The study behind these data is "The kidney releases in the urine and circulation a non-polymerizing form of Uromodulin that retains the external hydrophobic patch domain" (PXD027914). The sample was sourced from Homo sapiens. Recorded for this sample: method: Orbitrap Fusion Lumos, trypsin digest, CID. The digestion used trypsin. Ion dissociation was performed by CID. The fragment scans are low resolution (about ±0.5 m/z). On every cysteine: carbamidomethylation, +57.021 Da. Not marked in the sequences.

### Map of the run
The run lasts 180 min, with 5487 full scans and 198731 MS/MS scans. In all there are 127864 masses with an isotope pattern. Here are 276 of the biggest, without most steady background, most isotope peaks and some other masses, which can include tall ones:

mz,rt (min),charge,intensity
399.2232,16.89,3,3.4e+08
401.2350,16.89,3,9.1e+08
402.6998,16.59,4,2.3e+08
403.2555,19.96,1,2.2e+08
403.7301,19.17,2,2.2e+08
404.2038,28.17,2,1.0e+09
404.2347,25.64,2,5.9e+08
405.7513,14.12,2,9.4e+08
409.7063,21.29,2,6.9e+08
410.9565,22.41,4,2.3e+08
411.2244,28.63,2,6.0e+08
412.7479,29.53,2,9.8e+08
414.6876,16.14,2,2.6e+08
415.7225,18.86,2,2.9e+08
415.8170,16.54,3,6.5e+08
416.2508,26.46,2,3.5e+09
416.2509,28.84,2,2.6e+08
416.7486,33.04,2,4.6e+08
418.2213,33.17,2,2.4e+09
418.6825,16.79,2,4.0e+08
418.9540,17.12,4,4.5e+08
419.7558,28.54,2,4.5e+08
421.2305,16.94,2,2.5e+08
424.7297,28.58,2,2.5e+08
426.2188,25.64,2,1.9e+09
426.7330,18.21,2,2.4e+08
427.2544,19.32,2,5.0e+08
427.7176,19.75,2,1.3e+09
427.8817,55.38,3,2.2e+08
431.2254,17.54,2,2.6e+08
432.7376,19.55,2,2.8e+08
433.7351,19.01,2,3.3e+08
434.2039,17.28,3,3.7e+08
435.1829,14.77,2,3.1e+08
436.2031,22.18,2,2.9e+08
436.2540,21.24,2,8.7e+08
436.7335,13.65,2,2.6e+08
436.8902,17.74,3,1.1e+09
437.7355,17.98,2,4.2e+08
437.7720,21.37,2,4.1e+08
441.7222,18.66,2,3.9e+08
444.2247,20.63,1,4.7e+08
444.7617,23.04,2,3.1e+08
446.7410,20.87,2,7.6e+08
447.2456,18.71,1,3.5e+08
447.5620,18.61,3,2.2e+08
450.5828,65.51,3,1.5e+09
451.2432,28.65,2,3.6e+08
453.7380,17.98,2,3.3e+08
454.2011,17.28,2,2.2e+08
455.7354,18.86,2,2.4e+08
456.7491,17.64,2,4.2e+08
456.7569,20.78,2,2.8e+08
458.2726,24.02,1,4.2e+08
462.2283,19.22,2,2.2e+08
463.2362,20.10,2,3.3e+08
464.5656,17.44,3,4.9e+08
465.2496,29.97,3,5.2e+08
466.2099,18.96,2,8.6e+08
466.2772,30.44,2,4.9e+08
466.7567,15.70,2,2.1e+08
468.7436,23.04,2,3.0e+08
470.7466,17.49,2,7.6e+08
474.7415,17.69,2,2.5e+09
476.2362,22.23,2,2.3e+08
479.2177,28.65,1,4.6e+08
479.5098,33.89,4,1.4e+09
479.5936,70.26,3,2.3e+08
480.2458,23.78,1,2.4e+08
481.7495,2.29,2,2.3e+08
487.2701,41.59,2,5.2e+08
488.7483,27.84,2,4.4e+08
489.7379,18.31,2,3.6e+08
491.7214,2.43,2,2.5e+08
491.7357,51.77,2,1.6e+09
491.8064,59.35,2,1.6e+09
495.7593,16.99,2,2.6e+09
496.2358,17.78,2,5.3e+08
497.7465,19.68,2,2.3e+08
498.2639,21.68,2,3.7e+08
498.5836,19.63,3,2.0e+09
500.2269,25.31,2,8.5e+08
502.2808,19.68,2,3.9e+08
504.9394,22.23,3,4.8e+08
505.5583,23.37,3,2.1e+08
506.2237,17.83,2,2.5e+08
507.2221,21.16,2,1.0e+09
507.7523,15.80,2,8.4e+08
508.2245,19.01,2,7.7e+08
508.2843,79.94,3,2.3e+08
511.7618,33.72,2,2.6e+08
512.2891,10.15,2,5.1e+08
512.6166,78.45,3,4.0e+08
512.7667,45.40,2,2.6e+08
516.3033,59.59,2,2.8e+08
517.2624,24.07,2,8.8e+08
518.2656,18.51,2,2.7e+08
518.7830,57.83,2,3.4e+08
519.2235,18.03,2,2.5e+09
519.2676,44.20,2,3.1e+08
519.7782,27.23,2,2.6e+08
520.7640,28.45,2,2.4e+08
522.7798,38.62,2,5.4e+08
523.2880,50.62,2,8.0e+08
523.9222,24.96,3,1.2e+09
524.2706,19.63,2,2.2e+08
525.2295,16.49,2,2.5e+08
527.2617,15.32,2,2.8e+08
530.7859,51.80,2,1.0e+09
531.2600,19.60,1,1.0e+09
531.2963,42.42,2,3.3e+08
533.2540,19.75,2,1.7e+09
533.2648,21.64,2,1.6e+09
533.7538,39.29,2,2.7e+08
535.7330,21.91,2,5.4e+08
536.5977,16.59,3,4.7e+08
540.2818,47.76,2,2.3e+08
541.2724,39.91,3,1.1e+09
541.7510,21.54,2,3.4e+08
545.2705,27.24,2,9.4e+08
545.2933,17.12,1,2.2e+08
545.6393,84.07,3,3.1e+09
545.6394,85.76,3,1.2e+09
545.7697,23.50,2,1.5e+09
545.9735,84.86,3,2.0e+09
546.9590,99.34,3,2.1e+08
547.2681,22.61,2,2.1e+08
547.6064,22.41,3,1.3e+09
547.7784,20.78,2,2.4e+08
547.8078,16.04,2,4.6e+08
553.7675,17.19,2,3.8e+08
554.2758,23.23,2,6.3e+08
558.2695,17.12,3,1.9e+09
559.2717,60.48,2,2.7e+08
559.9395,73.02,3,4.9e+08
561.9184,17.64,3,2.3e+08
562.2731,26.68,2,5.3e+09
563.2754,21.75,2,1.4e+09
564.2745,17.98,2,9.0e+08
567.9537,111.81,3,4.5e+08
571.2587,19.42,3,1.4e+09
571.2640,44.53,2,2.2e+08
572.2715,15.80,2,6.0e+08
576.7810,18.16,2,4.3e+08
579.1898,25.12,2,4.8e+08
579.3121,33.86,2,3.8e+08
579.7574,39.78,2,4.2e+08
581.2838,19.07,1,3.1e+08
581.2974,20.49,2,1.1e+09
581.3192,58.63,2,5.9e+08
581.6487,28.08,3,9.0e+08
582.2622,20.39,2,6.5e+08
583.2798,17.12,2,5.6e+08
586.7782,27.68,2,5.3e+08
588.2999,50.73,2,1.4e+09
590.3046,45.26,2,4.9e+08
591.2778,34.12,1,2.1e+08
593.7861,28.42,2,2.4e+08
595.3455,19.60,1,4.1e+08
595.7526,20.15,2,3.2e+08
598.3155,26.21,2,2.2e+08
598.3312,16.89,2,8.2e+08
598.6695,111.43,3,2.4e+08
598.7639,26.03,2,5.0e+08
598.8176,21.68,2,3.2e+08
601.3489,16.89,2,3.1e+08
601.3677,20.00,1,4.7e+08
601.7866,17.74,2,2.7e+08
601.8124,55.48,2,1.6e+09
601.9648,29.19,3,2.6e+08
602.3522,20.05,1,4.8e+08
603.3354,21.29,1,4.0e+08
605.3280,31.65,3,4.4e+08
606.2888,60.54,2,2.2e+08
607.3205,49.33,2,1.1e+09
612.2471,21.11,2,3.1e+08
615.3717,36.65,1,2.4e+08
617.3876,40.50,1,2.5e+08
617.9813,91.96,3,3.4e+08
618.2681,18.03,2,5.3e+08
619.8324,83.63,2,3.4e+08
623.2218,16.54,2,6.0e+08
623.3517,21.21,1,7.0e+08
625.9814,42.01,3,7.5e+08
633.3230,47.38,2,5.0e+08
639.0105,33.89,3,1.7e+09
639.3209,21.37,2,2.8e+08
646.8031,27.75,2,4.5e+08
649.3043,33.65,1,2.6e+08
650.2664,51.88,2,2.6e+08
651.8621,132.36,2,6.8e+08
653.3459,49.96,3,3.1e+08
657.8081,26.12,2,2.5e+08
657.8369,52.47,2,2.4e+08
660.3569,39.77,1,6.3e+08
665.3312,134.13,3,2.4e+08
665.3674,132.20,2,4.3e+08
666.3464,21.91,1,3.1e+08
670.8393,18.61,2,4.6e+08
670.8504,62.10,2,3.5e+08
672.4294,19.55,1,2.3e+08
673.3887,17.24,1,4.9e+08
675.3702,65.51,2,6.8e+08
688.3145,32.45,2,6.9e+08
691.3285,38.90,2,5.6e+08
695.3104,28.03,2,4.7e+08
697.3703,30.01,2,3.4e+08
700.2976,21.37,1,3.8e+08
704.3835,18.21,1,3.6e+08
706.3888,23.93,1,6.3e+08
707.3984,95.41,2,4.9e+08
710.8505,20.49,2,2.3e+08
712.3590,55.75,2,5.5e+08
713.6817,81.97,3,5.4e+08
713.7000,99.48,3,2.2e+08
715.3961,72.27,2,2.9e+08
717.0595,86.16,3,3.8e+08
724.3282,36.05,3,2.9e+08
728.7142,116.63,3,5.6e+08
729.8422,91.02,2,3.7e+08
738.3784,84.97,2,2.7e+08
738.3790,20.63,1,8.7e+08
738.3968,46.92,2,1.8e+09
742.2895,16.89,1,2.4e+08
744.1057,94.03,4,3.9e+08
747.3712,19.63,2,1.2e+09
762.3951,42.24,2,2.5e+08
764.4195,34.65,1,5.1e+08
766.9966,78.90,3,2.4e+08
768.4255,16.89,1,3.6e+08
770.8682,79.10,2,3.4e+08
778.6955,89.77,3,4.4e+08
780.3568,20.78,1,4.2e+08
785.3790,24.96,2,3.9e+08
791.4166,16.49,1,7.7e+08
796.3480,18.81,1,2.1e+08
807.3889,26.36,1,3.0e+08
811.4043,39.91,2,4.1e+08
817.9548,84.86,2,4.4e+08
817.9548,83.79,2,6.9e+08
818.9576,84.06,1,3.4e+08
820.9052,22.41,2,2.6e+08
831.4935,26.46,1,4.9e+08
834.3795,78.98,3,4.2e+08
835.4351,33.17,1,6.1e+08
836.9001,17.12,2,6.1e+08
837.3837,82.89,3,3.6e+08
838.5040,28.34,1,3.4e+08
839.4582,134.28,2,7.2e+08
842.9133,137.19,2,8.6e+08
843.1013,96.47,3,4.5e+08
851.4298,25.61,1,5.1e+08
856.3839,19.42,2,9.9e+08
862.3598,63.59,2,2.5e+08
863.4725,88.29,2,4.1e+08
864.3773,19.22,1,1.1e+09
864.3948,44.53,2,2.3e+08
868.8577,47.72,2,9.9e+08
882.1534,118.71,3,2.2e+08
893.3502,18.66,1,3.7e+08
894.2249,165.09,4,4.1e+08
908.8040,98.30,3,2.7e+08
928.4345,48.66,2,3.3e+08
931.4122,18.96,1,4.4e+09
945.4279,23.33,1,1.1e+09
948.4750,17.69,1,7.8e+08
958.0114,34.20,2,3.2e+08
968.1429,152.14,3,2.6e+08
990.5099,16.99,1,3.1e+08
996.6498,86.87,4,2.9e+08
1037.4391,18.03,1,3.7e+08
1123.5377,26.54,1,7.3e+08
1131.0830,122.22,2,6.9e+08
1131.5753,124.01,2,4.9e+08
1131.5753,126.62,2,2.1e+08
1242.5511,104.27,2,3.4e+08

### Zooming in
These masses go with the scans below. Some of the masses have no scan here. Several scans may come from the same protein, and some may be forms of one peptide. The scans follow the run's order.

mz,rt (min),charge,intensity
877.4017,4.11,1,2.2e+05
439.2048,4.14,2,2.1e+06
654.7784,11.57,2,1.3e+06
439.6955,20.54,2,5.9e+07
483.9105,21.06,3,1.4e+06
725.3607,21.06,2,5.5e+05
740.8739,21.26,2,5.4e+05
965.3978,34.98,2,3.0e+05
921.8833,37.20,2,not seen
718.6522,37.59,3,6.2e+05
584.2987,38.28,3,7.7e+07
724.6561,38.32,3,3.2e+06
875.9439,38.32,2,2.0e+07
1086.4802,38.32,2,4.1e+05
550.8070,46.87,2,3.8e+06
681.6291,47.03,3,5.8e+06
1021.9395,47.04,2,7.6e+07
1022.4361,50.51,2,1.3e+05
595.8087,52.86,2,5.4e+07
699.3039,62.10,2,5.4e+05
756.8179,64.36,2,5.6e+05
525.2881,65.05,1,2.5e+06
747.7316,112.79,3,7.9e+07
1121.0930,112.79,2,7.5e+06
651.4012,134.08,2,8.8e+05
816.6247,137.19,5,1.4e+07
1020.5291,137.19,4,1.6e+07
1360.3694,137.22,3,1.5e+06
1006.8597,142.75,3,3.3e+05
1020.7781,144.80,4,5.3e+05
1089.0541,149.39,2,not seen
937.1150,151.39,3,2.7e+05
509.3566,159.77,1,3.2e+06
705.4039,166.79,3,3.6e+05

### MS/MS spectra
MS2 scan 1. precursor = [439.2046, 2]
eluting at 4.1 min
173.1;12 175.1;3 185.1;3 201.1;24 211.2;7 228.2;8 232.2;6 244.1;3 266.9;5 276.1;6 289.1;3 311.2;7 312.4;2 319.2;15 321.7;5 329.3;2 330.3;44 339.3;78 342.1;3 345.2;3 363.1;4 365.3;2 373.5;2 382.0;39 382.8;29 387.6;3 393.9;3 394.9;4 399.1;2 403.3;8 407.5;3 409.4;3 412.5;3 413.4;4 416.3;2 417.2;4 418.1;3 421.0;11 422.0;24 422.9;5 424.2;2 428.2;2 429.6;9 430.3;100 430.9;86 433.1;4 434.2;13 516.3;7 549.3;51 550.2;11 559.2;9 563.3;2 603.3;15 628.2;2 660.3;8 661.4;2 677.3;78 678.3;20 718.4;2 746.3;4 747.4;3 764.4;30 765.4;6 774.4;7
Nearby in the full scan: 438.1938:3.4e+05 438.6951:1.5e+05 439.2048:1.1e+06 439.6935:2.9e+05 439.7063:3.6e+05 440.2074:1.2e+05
Peaks accounted for: 173.1: a2 | 175.1: y1 | 201.1: b2 | 232.2: y2 | 311.2: b3-18 | 319.2: y3 | 329.3: b3 | 330.3: y6-18(2+) | 339.3: y6(2+) | 417.2: y4-17 | 430.3: precursor-18(2+) | 434.2: y4 | 549.3: y5 | 550.2: y5 isotope | 559.2: b5 | 628.2: b6-18 | 660.3: y6-17 | 661.4: y6-17 isotope | 677.3: y6 | 678.3: y6 isotope | 746.3: y7-18 | 764.4: y7 | 765.4: y7 isotope
Rank 1: LSQDDSGR (0.99)
Protein: Polymeric immunoglobulin receptor (PIGR, P01833)

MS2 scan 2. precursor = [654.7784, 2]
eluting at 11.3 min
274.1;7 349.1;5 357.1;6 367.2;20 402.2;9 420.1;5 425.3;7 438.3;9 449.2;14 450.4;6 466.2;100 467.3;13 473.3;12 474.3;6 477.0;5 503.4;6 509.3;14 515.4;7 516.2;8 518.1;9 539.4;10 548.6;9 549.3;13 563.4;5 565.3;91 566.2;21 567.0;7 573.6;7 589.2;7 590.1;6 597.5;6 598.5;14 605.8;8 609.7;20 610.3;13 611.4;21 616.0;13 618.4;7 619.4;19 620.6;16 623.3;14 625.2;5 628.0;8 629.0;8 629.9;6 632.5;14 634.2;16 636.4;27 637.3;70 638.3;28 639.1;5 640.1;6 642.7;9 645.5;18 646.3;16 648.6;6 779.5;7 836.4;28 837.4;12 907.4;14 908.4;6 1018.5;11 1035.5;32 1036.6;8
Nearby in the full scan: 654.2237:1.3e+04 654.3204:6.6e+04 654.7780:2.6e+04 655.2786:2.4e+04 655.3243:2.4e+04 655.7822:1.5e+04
Peaks accounted for: 274.1: b2 | 402.2: b3 | 473.3: b4 | 549.3: y5 | 598.5: y11(2+) | 836.4: y8 | 837.4: y8 isotope | 907.4: y9 | 908.4: y9 isotope | 1035.5: y10 | 1036.6: y10 isotope
Rank 1: LCQAGDDSNSNK (0.99)
Protein: Polymeric immunoglobulin receptor (PIGR, P01833)

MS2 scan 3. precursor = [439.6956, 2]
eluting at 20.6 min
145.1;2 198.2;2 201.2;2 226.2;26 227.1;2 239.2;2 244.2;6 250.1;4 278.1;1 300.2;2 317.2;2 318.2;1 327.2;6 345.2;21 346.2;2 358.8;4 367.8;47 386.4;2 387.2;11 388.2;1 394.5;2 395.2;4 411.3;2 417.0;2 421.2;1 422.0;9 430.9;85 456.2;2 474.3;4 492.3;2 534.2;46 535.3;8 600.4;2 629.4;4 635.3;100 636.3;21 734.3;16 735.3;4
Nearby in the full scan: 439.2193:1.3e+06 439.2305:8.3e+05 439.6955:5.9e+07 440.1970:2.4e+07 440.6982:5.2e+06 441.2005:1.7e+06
Peaks accounted for: 145.1: b2 | 226.2: b3-18 | 244.2: b3 | 250.1: y2 | 327.2: b4-18 | 345.2: b4 | 358.8: y6-18(2+) | 367.8: y6(2+) | 387.2: y3 | 388.2: y3 isotope | 395.2: b7(2+) | 430.9: precursor-18(2+) | 474.3: b5-18 | 492.3: b5 | 534.2: y4 | 535.3: y4 isotope | 629.4: b6 | 635.3: y5 | 636.3: y5 isotope | 734.3: y6 | 735.3: y6 isotope
Rank 1: GSVTFHCA (0.99)
Protein: Polymeric immunoglobulin receptor (PIGR, P01833)

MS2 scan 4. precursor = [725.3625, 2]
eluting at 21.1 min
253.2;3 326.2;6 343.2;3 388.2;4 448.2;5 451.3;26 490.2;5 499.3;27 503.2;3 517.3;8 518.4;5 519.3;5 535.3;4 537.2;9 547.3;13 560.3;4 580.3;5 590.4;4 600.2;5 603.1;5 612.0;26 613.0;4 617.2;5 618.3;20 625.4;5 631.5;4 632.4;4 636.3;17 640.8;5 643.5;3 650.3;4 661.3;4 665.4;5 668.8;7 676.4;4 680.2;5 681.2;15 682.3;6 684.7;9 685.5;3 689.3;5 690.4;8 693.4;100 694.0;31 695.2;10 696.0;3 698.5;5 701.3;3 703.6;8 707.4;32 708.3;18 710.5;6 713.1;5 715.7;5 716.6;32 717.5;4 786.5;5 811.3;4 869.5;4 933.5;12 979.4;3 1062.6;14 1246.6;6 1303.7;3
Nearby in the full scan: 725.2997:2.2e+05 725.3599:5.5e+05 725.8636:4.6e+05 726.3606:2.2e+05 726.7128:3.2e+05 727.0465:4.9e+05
Peaks accounted for: 490.2: y9(2+) | 499.3: y5-18 | 517.3: y5 | 625.4: y11(2+) | 668.8: y12(2+) | 716.6: precursor-18(2+) | 786.5: b7 | 811.3: y7 | 933.5: b8 | 979.4: y9 | 1246.6: b11 | 1303.7: b12
Rank 1: LSNRPAFM[Oxidation]PSEGK (0.90)

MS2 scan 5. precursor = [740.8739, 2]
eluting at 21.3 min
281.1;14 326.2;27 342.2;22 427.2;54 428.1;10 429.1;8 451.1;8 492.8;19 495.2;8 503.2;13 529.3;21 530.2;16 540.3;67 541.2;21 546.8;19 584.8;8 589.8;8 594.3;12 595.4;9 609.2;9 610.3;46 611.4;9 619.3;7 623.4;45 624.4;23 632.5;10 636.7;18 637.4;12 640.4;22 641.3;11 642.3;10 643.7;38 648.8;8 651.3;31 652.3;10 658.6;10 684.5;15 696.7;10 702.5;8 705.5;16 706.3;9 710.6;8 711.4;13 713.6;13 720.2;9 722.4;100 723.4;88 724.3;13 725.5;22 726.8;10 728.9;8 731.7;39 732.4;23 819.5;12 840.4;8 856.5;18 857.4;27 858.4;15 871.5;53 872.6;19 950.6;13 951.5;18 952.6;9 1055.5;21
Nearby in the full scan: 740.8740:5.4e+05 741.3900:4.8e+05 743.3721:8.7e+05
Peaks accounted for: 610.3: y5 | 611.4: y5 isotope | 623.4: b6-18 | 684.5: y12(2+) | 725.5: y6 | 731.7: precursor-18(2+) | 840.4: y7 | 871.5: b8 | 872.6: b8 isotope | 1055.5: y9
Rank 1: IAQLSQDDSGRYK (0.99)
Protein: Polymeric immunoglobulin receptor (PIGR, P01833)

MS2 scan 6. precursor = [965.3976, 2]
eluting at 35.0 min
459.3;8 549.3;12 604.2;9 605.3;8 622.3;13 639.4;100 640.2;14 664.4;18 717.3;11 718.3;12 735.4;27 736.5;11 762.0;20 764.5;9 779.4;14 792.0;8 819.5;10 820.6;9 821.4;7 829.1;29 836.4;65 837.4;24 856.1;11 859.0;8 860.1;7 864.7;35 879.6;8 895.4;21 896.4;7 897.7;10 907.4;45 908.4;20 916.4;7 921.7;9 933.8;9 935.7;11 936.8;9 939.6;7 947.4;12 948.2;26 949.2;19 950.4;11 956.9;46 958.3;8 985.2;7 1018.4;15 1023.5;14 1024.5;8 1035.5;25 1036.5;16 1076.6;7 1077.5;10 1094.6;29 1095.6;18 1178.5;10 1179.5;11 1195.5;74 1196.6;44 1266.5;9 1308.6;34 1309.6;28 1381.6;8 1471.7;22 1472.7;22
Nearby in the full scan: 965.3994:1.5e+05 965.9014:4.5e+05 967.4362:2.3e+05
Against scan 2, this peptide measures about 621.24 Da heavier. Shared peaks include that scan's y5, y8, y9 and y10. Shifted by that mass: that scan's b2 to 895.4 (b8 here), b3 to 1023.5 (b9 here), b4 to 1094.6 (b10 here).
Peaks accounted for: 459.3: b5 | 549.3: y5 | 604.2: b6-18 | 622.3: b6 | 664.4: y6 | 718.3: b7-17 | 735.4: b7 | 779.4: y7 | 829.1: y15(2+) | 836.4: y8 | 837.4: y8 isotope | 864.7: y16(2+) | 895.4: b8 | 896.4: b8 isotope | 907.4: y9 | 908.4: y9 isotope | 956.9: precursor-18(2+) | 1018.4: y10-17 | 1023.5: b9 | 1024.5: b9 isotope | 1035.5: y10 | 1036.5: y10 isotope | 1076.6: b10-18 | 1077.5: b10-17 | 1094.6: b10 | 1095.6: b10 isotope | 1178.5: y11-17 | 1195.5: y11 | 1196.6: y11 isotope | 1266.5: b12 | 1308.6: y12 | 1309.6: y12 isotope | 1381.6: b13 | 1471.7: y13 | 1472.7: y13 isotope
Rank 1: SDAGQYLCQAGDDSNSNK (0.99)
Protein: Polymeric immunoglobulin receptor (PIGR, P01833)

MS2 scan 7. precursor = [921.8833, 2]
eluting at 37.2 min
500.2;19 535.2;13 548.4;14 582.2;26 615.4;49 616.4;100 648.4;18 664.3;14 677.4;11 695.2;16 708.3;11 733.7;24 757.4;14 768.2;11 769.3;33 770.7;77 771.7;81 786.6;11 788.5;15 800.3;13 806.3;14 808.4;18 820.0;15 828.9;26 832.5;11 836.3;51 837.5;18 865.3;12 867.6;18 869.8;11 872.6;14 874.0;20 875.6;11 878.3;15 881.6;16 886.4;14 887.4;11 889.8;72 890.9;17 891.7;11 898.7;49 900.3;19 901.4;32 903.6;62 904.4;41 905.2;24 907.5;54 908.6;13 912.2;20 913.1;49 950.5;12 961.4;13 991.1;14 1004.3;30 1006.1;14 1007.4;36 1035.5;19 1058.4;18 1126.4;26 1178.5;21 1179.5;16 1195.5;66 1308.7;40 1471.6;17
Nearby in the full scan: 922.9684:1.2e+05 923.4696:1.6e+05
Relative to scan 6, this peptide measures about 87.03 Da lighter. The peaks in common include that scan's y6, y8, y9, y10, y11, y12, y13 and y15(2+). Shifted by that mass: scan 6's b6 to 535.2 (b5 here), b7 to 648.4 (b6 here), b8 to 808.4 (b7 here), b10 to 1007.4 (b9 here).
Peaks accounted for: 535.2: b5 | 648.4: b6 | 664.3: y6 | 800.3: y14(2+) | 808.4: b7 | 828.9: y15(2+) | 836.3: y8 | 907.5: y9 | 908.6: y9 isotope | 913.1: precursor-18(2+) | 1007.4: b9 | 1035.5: y10 | 1178.5: y11-17 | 1195.5: y11 | 1308.7: y12 | 1471.6: y13
Rank 1: DAGQYLCQAGDDSNSNK (0.99)
Protein: Polymeric immunoglobulin receptor (PIGR, P01833)

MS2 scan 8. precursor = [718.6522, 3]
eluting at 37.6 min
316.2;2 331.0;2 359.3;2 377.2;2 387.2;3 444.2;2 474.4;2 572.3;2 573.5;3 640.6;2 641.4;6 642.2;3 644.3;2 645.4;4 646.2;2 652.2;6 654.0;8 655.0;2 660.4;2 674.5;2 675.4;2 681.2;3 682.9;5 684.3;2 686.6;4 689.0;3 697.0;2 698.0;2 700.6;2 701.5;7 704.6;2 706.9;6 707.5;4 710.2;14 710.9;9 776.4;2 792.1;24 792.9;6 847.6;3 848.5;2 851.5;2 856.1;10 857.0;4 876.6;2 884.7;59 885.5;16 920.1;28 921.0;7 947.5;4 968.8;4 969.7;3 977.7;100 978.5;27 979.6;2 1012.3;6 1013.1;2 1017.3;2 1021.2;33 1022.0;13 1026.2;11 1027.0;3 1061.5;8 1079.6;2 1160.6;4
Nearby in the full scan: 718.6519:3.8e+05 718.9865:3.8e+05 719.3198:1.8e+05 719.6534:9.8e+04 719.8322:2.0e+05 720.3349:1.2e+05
Peaks accounted for: 316.2: b3 | 387.2: b4 | 444.2: b5 | 572.3: b6 | 654.0: y12(2+) | 660.4: y6 | 710.2: y13(2+) | 792.1: y14(2+) | 856.1: y15(2+) | 884.7: y16(2+) | 920.1: y17(2+) | 947.5: y9 | 977.7: y18(2+) | 1021.2: y19(2+)
Rank 1: LSDAGQYLCQAGDDSNSN[Ammonia-loss]KK (0.35); LSDAGQYLCQAGDDSN[Ammonia-loss]SNKK (0.35)
Protein: Polymeric immunoglobulin receptor (PIGR, P01833), if the peptide is right

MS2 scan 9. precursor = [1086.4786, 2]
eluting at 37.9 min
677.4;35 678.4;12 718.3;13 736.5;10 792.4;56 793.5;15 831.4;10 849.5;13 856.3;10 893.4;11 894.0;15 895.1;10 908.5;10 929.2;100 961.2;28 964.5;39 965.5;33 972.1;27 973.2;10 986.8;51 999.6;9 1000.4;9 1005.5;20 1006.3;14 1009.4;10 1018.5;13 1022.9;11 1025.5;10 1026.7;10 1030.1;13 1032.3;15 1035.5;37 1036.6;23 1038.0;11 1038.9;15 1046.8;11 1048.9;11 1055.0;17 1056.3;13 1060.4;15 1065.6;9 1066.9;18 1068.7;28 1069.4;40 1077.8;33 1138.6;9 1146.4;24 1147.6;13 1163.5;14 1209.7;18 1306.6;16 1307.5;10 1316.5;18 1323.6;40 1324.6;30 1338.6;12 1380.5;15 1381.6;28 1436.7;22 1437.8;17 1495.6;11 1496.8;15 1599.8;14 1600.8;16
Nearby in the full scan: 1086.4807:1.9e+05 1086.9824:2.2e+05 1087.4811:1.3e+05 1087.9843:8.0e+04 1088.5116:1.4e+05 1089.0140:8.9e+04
Peaks accounted for: 677.4: y6 | 678.4: y6 isotope | 718.3: b7-18 | 736.5: b7 | 792.4: y7 | 793.5: y7 isotope | 831.4: b8-18 | 849.5: b8 | 893.4: y16(2+) | 929.2: y17(2+) | 964.5: y9 | 986.8: y18(2+) | 1009.4: b9 | 1018.5: y10-17 | 1030.1: y19(2+) | 1035.5: y10 | 1036.6: y10 isotope | 1077.8: precursor-18(2+) | 1163.5: y11 | 1306.6: y12-17 | 1307.5: y12-17 isotope | 1323.6: y12 | 1324.6: y12 isotope | 1380.5: b13 | 1436.7: y13 | 1437.8: y13 isotope | 1495.6: b14 | 1599.8: y14 | 1600.8: y14 isotope
Rank 1: LSDAGQ[Deamidated]YLCQAGDDSNSNKK (0.95)
Protein: Polymeric immunoglobulin receptor (PIGR, P01833)

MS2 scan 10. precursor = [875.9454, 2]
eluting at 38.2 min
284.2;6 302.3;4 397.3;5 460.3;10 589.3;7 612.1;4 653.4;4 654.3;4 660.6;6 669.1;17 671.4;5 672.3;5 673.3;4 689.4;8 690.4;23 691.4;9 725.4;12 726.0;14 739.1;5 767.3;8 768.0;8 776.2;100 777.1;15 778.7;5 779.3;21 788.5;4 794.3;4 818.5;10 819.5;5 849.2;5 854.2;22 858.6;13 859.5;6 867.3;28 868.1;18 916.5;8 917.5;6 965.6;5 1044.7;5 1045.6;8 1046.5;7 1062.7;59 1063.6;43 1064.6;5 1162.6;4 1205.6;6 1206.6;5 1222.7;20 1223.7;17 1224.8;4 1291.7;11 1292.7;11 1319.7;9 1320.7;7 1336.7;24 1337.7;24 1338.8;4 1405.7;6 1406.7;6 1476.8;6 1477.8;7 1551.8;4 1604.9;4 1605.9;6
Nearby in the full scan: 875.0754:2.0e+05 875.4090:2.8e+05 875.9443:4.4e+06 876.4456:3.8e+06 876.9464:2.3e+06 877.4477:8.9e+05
Peaks accounted for: 284.2: b3-18 | 302.3: b3 | 397.3: b4-18 | 460.3: y4 | 589.3: y5 | 612.1: y10(2+) | 669.1: y11(2+) | 671.4: b6-18 | 689.4: b6 | 690.4: y6 | 691.4: y6 isotope | 725.4: y12(2+) | 776.2: y13(2+) | 818.5: y7 | 819.5: y7 isotope | 916.5: b8-17 | 917.5: b8-17 isotope | 965.6: y8 | 1045.6: y9-17 | 1062.7: y9 | 1063.6: y9 isotope | 1162.6: b10 | 1205.6: y10-17 | 1206.6: y10-17 isotope | 1222.7: y10 | 1223.7: y10 isotope | 1291.7: b11 | 1292.7: b11 isotope | 1319.7: y11-17 | 1320.7: y11-17 isotope | 1336.7: y11 | 1337.7: y11 isotope | 1405.7: b12 | 1406.7: b12 isotope | 1476.8: b13 | 1477.8: b13 isotope | 1604.9: b14
Rank 1: TVTINCPFKTENAQK (0.99)
Protein: Polymeric immunoglobulin receptor (PIGR, P01833)

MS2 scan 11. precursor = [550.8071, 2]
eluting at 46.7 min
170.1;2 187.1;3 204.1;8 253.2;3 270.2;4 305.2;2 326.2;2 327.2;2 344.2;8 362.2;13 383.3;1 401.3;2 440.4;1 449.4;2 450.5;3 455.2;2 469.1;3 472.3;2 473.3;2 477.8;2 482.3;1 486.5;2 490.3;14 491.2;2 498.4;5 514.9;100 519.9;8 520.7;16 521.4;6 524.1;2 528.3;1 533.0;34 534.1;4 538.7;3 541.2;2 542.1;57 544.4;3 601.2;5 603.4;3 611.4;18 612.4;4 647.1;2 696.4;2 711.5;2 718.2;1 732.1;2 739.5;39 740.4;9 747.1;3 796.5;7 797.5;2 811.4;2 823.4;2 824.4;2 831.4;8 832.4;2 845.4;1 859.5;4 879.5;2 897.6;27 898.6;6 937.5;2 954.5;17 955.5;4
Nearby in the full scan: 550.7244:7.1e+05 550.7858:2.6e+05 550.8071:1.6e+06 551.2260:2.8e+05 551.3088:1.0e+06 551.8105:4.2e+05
Peaks accounted for: 187.1: y2-17 | 204.1: y2 | 253.2: b2-17 | 270.2: b2 | 305.2: y3 | 344.2: y4-18 | 362.2: y4 | 383.3: b3 | 472.3: y5-18 | 490.3: y5 | 491.2: y5 isotope | 498.4: b4 | 542.1: precursor-18(2+) | 603.4: y6 | 611.4: b5 | 612.4: b5 isotope | 739.5: b6 | 740.4: b6 isotope | 796.5: b7 | 797.5: b7 isotope | 831.4: y8 | 832.4: y8 isotope | 879.5: b8-18 | 897.6: b8 | 898.6: b8 isotope | 954.5: b9 | 955.5: b9 isotope
Rank 1: IRLDIQGTGQ (0.99)
Protein: Polymeric immunoglobulin receptor (PIGR, P01833)

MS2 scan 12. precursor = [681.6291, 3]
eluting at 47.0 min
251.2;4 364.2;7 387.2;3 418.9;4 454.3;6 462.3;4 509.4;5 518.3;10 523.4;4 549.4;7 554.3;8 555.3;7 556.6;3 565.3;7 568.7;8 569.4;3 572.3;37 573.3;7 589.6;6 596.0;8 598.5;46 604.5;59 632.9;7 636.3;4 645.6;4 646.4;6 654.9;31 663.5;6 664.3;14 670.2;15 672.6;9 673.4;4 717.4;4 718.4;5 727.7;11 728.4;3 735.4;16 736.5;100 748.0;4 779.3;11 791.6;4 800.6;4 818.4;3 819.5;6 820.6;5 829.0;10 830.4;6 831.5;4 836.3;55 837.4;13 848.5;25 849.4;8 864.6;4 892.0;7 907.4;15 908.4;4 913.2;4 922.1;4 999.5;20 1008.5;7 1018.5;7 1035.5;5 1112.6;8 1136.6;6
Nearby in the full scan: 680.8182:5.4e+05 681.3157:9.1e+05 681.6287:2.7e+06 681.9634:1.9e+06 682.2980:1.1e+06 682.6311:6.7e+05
Compared with scan 6, the neutral mass is about 113.08 Da heavier. Shared peaks include that scan's y5, y6, y7, y8, y9, y10, y15(2+) and y16(2+). Shifted by that mass: scan 6's b5 to 572.3 (b6 here), b6 to 735.4 (b7 here), b7 to 848.5 (b8 here), b8 to 1008.5 (b9 here), b9 to 1136.6 (b10 here).
Peaks accounted for: 387.2: b4 | 454.3: y9(2+) | 462.3: y4 | 518.3: y10(2+) | 549.4: y5 | 554.3: b6-18 | 568.7: b10(2+) | 572.3: b6 | 573.3: b6 isotope | 598.5: y11(2+) | 604.5: b11(2+) | 632.9: b12(2+) | 654.9: y12(2+) | 664.3: y6 | 717.4: b7-18 | 727.7: y13-18(2+) or y13-17(2+) | 735.4: b7 | 736.5: y13(2+) | 748.0: b14(2+) | 779.3: y7 | 800.6: y14(2+) | 818.4: y8-18 | 829.0: y15(2+) | 836.3: y8 | 837.4: y8 isotope | 848.5: b8 | 849.4: b8 isotope | 864.6: y16(2+) | 892.0: b17(2+) | 907.4: y9 | 908.4: y9 isotope | 922.1: y17(2+) | 1008.5: b9 | 1035.5: y10 | 1136.6: b10
Rank 1: LSDAGQYLCQAGDDSNSNK (0.99)
Protein: Polymeric immunoglobulin receptor (PIGR, P01833)

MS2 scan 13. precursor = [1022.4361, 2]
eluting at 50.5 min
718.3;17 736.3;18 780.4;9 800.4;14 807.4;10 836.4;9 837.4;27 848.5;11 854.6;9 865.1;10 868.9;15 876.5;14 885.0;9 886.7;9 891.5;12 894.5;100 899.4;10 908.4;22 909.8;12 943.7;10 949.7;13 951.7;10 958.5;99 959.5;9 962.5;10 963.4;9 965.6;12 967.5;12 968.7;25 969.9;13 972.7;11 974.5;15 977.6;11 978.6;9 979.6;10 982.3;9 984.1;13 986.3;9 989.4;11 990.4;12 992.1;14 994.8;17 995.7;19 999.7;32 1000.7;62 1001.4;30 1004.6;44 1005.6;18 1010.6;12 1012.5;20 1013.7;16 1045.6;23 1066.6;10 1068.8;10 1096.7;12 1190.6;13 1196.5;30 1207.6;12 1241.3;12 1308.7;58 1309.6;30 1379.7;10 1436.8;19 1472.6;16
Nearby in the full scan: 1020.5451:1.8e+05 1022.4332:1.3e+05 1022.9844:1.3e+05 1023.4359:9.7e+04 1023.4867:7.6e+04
Peaks accounted for: 718.3: b7-17 | 780.4: y7 | 837.4: y8 | 848.5: b8 | 865.1: y16(2+) | 908.4: y9 | 1196.5: y11 | 1207.6: b11 | 1309.6: y12 | 1379.7: b13 | 1472.6: y13
Rank 1: LSDAGQYLCQAGDDSN[Deamidated]SNK (0.50); LSDAGQYLCQAGDDSNSN[Deamidated]K (0.45)
Protein: Polymeric immunoglobulin receptor (PIGR, P01833)

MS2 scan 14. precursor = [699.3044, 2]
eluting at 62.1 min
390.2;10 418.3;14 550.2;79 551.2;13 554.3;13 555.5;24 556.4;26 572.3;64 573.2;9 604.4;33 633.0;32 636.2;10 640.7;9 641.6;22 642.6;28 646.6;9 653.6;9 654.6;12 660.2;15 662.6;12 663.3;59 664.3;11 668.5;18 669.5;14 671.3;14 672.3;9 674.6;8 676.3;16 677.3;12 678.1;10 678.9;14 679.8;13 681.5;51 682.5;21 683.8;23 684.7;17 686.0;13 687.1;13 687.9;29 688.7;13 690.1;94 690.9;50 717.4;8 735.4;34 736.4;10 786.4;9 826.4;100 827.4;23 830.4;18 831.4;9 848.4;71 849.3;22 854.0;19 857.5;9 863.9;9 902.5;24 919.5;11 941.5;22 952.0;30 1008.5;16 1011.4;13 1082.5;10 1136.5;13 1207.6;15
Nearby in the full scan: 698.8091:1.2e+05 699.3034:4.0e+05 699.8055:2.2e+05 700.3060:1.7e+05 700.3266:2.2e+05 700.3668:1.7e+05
Against scan 12, this peptide measures about 645.27 Da lighter. The peaks in common include scan 12's b6, b7, b8, b9 and b10. Moved by the same mass: scan 12's y10 to 390.2 (y4 here).
Peaks accounted for: 390.2: y4 | 550.2: y5 | 551.2: y5 isotope | 554.3: b6-18 | 572.3: b6 | 573.2: b6 isotope | 663.3: y6 | 664.3: y6 isotope | 690.1: precursor-18(2+) | 717.4: b7-18 | 735.4: b7 | 736.4: b7 isotope | 826.4: y7 | 827.4: y7 isotope | 830.4: b8-18 | 848.4: b8 | 849.3: b8 isotope | 1008.5: b9 | 1011.4: y9 | 1082.5: y10 | 1136.5: b10 | 1207.6: b11
Rank 1: LSDAGQYLCQAGD (0.99)
Protein: Polymeric immunoglobulin receptor (PIGR, P01833)

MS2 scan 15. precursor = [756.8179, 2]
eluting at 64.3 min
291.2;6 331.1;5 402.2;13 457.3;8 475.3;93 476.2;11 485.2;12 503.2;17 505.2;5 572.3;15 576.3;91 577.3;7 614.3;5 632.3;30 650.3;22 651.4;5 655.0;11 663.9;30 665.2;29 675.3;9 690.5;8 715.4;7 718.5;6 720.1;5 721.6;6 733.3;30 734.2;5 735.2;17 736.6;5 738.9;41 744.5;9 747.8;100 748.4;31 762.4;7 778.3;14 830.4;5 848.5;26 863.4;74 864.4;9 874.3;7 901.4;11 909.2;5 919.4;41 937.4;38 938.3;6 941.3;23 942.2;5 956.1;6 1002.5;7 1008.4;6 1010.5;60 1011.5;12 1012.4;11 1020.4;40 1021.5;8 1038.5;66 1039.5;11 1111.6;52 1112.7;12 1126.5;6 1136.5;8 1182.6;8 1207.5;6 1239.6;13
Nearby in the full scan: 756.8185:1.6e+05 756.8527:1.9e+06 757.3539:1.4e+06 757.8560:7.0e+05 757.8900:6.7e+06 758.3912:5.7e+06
Compared with scan 14, the neutral mass is about 115.03 Da heavier. The peaks in common include that scan's b6, b8, b9, b10 and b11. Shifted by that mass: that scan's y4 to 505.2 (y5 here), y5 to 665.2 (y6 here), y6 to 778.3 (y7 here), y7 to 941.3 (y8 here), y9 to 1126.5 (y10 here).
Peaks accounted for: 505.2: y5 | 572.3: b6 | 665.2: y6 | 747.8: precursor-18(2+) | 778.3: y7 | 830.4: b8-18 | 848.5: b8 | 941.3: y8 | 942.2: y8 isotope | 1008.4: b9 | 1126.5: y10 | 1136.5: b10 | 1207.5: b11
Rank 1: LSDAGQYLCQAGDD (0.99)
Protein: Polymeric immunoglobulin receptor (PIGR, P01833)

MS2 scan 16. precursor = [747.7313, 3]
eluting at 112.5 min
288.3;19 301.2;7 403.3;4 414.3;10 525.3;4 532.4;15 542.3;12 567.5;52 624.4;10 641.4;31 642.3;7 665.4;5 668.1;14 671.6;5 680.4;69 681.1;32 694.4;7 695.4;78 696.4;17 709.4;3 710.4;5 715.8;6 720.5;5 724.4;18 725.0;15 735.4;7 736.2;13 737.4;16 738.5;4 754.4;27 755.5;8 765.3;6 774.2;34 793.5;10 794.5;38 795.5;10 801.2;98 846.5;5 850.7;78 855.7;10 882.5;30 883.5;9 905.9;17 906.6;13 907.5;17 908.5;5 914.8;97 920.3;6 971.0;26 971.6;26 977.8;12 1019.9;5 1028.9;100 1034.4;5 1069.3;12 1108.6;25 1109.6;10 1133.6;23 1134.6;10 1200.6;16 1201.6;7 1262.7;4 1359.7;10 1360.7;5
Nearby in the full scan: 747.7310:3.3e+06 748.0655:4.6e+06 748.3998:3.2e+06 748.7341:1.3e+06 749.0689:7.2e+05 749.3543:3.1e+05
Peaks accounted for: 288.3: y2 | 301.2: b3 | 403.3: y3 | 414.3: b4 | 525.3: b5-17 | 532.4: y4 | 542.3: b5 | 567.5: y9(2+) | 624.4: b6-17 | 641.4: b6 | 642.3: b6 isotope | 668.1: b12(2+) | 671.6: y11-18(2+) | 680.4: y11(2+) | 695.4: y5 | 696.4: y5 isotope | 724.4: b13(2+) | 735.4: y12-18(2+) | 737.4: b7-17 | 738.5: b7-17 isotope | 754.4: b7 | 755.5: b7 isotope | 774.2: b14(2+) | 794.5: y6 | 795.5: y6 isotope | 801.2: y13(2+) | 846.5: b15-18(2+) | 850.7: y14(2+) | 855.7: b15(2+) | 882.5: b8 | 883.5: b8 isotope | 907.5: y7 | 908.5: y7 isotope | 914.8: y15(2+) | 920.3: b16(2+) | 971.0: y16(2+) | 977.8: b17(2+) | 1028.9: y17(2+) | 1034.4: b18(2+) | 1108.6: b10 | 1109.6: b10 isotope | 1133.6: y9 | 1134.6: y9 isotope | 1262.7: y10 | 1359.7: y11 | 1360.7: y11 isotope
Rank 1: NADLQVLKPEPELVYEDLR (0.99)
Protein: Polymeric immunoglobulin receptor (PIGR, P01833)

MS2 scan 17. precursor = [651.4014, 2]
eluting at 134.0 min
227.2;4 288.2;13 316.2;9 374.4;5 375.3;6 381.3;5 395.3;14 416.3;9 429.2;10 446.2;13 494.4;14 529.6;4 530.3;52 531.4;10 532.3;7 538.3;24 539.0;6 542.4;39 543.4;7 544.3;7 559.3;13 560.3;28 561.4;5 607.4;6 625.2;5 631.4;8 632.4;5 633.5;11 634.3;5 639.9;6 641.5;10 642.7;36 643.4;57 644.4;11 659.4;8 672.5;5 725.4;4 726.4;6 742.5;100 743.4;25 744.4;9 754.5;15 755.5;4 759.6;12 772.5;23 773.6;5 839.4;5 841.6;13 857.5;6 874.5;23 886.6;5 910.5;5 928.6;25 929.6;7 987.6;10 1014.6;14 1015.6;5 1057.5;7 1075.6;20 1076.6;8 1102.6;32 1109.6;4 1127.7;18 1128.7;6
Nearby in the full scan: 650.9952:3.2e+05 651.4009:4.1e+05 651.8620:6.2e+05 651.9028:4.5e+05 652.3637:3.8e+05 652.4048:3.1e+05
Peaks accounted for: 227.2: b2 | 288.2: y2 | 374.4: b3 | 416.3: y3 | 530.3: y4 | 531.4: y4 isotope | 538.3: y9(2+) | 542.4: b5-18 | 543.4: b5-18 isotope | 560.3: b5 | 561.4: b5 isotope | 641.5: b6-18 | 642.7: precursor-18(2+) | 643.4: y5 | 644.4: y5 isotope | 659.4: b6 | 725.4: y6-17 | 742.5: y6 | 743.4: y6 isotope | 754.5: b7-18 | 755.5: b7-18 isotope | 772.5: b7 | 773.6: b7 isotope | 841.6: y7 | 886.6: b8 | 910.5: y8-18 | 928.6: y8 | 929.6: y8 isotope | 1014.6: b9 | 1015.6: b9 isotope | 1075.6: y9 | 1076.6: y9 isotope | 1109.6: b10-18 | 1127.7: b10 | 1128.7: b10 isotope
Rank 1: LLFSVVINQLR (0.99)
Protein: Polymeric immunoglobulin receptor (PIGR, P01833)

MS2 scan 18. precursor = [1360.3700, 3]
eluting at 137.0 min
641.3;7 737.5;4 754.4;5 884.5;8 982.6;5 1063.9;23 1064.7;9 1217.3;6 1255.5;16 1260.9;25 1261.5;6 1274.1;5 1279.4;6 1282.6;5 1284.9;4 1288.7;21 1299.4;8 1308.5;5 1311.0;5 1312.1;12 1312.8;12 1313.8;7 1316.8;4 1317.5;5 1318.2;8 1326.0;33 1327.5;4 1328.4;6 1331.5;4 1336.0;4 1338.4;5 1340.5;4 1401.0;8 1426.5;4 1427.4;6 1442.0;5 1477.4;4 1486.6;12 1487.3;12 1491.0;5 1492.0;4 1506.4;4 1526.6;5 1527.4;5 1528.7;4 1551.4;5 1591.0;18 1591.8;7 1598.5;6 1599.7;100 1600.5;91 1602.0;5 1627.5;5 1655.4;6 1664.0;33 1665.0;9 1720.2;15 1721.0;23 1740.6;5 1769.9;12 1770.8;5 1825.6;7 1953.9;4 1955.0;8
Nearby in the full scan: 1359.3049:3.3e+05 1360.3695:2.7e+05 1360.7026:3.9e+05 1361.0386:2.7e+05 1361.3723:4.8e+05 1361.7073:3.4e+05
Against scan 16, the neutral mass is about 1837.92 Da heavier. Recurring here: scan 16's b6 and b7. Moved by the same mass, divided by the ion's charge: scan 16's y9(2+) to 1486.6 (y27(2+) here), y11(2+) to 1599.7 (y29(2+) here), y13(2+) to 1720.2 (y31(2+) here), y14(2+) to 1769.9 (y32(2+) here).
Peaks accounted for: 641.3: b6 | 737.5: b7-17 | 754.4: b7 | 884.5: y9 | 1063.9: y20(2+) | 1312.1: b36(3+) | 1486.6: y27(2+) | 1506.4: b26(2+) | 1598.5: b28(2+) | 1599.7: y29(2+) | 1720.2: y31(2+) | 1769.9: y32(2+) | 1953.9: b17
Rank 1: NADLQVLKPEPELVYEDLRGSVTFHCALGPEVANVAK (0.90)
Protein: Polymeric immunoglobulin receptor (PIGR, P01833)

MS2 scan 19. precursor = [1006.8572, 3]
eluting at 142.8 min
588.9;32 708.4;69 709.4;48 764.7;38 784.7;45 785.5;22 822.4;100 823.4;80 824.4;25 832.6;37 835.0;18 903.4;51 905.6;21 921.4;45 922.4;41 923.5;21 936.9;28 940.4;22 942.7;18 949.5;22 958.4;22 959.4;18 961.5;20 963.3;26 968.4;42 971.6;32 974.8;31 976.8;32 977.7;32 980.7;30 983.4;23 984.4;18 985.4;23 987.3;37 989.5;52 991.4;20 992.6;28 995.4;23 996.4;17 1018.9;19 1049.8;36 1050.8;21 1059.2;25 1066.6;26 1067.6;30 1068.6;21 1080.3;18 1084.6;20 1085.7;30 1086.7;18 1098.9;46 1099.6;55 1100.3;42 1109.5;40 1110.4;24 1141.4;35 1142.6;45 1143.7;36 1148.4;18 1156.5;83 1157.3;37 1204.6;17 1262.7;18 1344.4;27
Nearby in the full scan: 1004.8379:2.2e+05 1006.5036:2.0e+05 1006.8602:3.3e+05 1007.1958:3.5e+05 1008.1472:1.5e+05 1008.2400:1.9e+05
Peaks accounted for: 708.4: y6 | 822.4: y15(2+) | 823.4: y7 | 824.4: y7 isotope | 940.4: y25(3+) | 1066.6: b9 | 1098.9: b20(2+) | 1142.6: y10 | 1156.5: b21(2+) | 1204.6: b22(2+) | 1262.7: b11
Rank 1: SLYKQIGLYPVLVIDSSGYVN[Deamidated]PN[Deamidated]YTGR (0.50)
Protein: Polymeric immunoglobulin receptor (PIGR, P01833), if the peptide is right

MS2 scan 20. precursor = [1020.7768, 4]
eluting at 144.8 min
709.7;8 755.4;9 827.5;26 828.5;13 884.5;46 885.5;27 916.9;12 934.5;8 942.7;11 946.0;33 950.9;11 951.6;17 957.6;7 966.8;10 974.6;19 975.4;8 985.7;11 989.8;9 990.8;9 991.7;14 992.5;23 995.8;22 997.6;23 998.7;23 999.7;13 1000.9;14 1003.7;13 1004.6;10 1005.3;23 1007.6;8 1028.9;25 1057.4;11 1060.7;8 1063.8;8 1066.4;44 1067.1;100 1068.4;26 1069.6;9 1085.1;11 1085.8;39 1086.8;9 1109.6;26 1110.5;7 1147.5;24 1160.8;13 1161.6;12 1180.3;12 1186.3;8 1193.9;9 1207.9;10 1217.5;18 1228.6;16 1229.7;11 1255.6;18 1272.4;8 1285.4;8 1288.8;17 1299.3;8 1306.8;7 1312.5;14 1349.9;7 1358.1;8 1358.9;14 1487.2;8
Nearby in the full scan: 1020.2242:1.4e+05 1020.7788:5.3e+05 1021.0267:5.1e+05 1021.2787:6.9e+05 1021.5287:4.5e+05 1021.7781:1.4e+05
Peaks accounted for: 709.7: y20(3+) | 755.4: b7 | 827.5: y8 | 828.5: y8 isotope | 884.5: y9 | 885.5: y9 isotope | 997.6: y10 | 1063.8: y20(2+) | 1066.4: b28(3+) | 1109.6: b10 | 1110.5: b10 isotope | 1228.6: y12 | 1229.7: y12 isotope | 1358.1: b24(2+)
Rank 1: N[Deamidated]ADLQVLKPEPELVYEDLRGSVTFHCALGPEVANVAK (0.60); NADLQ[Deamidated]VLKPEPELVYEDLRGSVTFHCALGPEVANVAK (0.20)
Protein: Polymeric immunoglobulin receptor (PIGR, P01833), if the peptide is right

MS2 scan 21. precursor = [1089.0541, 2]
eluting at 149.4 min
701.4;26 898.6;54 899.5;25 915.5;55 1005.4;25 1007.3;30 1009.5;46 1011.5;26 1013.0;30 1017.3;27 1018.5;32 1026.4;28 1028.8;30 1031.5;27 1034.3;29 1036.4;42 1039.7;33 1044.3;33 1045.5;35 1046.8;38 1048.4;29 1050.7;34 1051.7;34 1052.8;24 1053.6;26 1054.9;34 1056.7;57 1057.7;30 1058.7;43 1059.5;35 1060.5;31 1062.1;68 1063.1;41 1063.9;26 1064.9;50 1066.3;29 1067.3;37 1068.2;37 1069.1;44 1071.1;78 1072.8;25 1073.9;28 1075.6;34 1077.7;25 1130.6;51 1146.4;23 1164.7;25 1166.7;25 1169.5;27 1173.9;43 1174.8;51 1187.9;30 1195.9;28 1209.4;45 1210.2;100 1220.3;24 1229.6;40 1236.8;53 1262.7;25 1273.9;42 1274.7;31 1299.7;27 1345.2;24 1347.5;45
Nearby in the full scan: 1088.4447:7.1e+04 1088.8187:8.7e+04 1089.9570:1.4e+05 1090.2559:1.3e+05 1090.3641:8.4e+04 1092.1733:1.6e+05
Peaks accounted for: -
Rank 1: unassigned

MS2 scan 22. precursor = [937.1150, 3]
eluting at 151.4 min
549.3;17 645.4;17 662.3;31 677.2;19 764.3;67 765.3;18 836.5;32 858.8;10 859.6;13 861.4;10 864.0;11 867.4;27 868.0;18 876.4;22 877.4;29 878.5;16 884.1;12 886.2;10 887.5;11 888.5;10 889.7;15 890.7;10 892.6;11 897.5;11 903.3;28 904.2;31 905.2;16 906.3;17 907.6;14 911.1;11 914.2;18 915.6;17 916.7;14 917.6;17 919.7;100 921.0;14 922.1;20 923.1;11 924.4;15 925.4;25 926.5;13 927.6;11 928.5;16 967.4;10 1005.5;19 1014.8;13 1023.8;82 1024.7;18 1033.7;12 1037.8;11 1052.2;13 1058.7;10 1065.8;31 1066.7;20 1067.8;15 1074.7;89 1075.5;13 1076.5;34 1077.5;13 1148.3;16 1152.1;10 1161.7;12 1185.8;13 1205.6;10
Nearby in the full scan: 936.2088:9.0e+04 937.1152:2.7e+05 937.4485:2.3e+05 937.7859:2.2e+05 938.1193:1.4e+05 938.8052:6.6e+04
Peaks accounted for: 549.3: y5 | 662.3: b6 | 677.2: y6 | 764.3: y7 | 765.3: y7 isotope | 867.4: b16(2+) | 877.4: y8 | 878.5: y8 isotope | 904.2: y17(2+) | 1005.5: y9 | 1023.8: b19(2+) | 1074.7: y20(2+) | 1076.5: y10 | 1077.5: y10 isotope | 1148.3: y21(2+) | 1205.6: y22(2+)
Rank 1: ANLTN[Deamidated]FPEN[Deamidated]GTFVVNIAQLSQDDSGR (0.45); AN[Deamidated]LTNFPEN[Deamidated]GTFVVNIAQLSQDDSGR (0.25); ANLTN[Deamidated]FPENGTFVVN[Deamidated]IAQLSQDDSGR (0.05); ANLTNFPEN[Deamidated]GTFVVN[Deamidated]IAQLSQDDSGR (0.05)
Protein: Polymeric immunoglobulin receptor (PIGR, P01833), if the peptide is right

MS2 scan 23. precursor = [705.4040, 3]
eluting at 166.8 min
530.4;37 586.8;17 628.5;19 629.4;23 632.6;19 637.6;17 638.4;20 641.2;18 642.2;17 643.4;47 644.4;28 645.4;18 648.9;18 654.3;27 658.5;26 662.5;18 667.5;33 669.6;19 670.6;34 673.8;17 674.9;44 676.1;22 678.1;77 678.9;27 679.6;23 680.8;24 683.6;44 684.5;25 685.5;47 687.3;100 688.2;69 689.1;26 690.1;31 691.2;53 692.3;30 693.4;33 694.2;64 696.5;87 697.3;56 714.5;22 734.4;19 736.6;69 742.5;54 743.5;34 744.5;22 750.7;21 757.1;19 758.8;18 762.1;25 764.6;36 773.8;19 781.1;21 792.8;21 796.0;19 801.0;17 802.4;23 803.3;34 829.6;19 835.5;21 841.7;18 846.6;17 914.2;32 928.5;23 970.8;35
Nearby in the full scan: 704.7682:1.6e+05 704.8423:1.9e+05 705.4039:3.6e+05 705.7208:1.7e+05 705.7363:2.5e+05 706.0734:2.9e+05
Relative to scan 17, this peptide measures about 812.40 Da heavier. Shared peaks include that scan's y4, y5, y6 and y8.
Peaks accounted for: 530.4: y4 | 628.5: b6 or b12-18(2+) | 637.6: b12(2+) | 643.4: y5 | 687.3: b13(2+) | 736.6: b14(2+) | 742.5: y6 | 743.5: y6 isotope | 914.2: b17(2+) | 928.5: y8 | 970.8: b18(2+)
Rank 1: LDIQGTGQLLFSVVINQLR (0.90)
Protein: Polymeric immunoglobulin receptor (PIGR, P01833)

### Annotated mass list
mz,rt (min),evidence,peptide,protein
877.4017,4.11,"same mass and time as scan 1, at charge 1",LSQDDSGR,PIGR
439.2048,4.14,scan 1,LSQDDSGR,PIGR
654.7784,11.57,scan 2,LCQAGDDSNSNK,PIGR
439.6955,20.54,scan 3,GSVTFHCA,PIGR
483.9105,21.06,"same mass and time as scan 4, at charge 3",LSNRPAFM[Oxidation]PSEGK,-
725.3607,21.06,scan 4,LSNRPAFM[Oxidation]PSEGK,-
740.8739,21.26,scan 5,IAQLSQDDSGRYK,PIGR
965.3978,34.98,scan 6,SDAGQYLCQAGDDSNSNK,PIGR
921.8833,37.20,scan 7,DAGQYLCQAGDDSNSNK,PIGR
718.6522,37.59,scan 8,LSDAGQYLCQAGDDSNSN[Ammonia-loss]KK (only a guess),"PIGR, if the peptide is right"
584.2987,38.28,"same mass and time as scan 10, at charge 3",TVTINCPFKTENAQK,PIGR
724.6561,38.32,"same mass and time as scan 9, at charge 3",LSDAGQ[Deamidated]YLCQAGDDSNSNKK,PIGR
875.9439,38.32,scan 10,TVTINCPFKTENAQK,PIGR
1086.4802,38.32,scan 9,LSDAGQ[Deamidated]YLCQAGDDSNSNKK,PIGR
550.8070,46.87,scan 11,IRLDIQGTGQ,PIGR
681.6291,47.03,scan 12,LSDAGQYLCQAGDDSNSNK,PIGR
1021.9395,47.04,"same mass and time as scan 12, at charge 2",LSDAGQYLCQAGDDSNSNK,PIGR
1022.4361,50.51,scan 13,LSDAGQYLCQAGDDSN[Deamidated]SNK (site uncertain),PIGR
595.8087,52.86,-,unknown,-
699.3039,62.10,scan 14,LSDAGQYLCQAGD,PIGR
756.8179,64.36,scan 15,LSDAGQYLCQAGDD,PIGR
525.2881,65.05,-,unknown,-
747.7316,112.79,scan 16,NADLQVLKPEPELVYEDLR,PIGR
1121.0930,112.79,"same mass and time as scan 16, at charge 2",NADLQVLKPEPELVYEDLR,PIGR
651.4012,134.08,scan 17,LLFSVVINQLR,PIGR
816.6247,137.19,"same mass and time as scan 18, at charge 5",NADLQVLKPEPELVYEDLRGSVTFHCALGPEVANVAK,PIGR
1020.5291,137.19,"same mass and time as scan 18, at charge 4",NADLQVLKPEPELVYEDLRGSVTFHCALGPEVANVAK,PIGR
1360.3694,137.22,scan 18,NADLQVLKPEPELVYEDLRGSVTFHCALGPEVANVAK,PIGR
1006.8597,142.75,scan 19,SLYKQIGLYPVLVIDSSGYVN[Deamidated]PN[Deamidated]YTGR (uncertain),"PIGR, if the peptide is right"
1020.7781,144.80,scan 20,N[Deamidated]ADLQVLKPEPELVYEDLRGSVTFHCALGPEVANVAK (uncertain),"PIGR, if the peptide is right"
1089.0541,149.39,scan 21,unknown,-
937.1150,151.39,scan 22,ANLTN[Deamidated]FPEN[Deamidated]GTFVVNIAQLSQDDSGR (only a guess),"PIGR, if the peptide is right"
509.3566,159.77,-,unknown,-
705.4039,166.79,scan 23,LDIQGTGQLLFSVVINQLR,PIGR

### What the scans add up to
- Scans 1, 2, 3, 5, 6, 7, 9, 10, 11, 12, 13, 14, 15, 16, 17, 18 and 23: 16 peptides of Polymeric immunoglobulin receptor (PIGR, P01833). These scans cover residues 97-109, 147-161 and 191-268 of its 764 residues. Scans 8, 19, 20 and 22 may belong here too.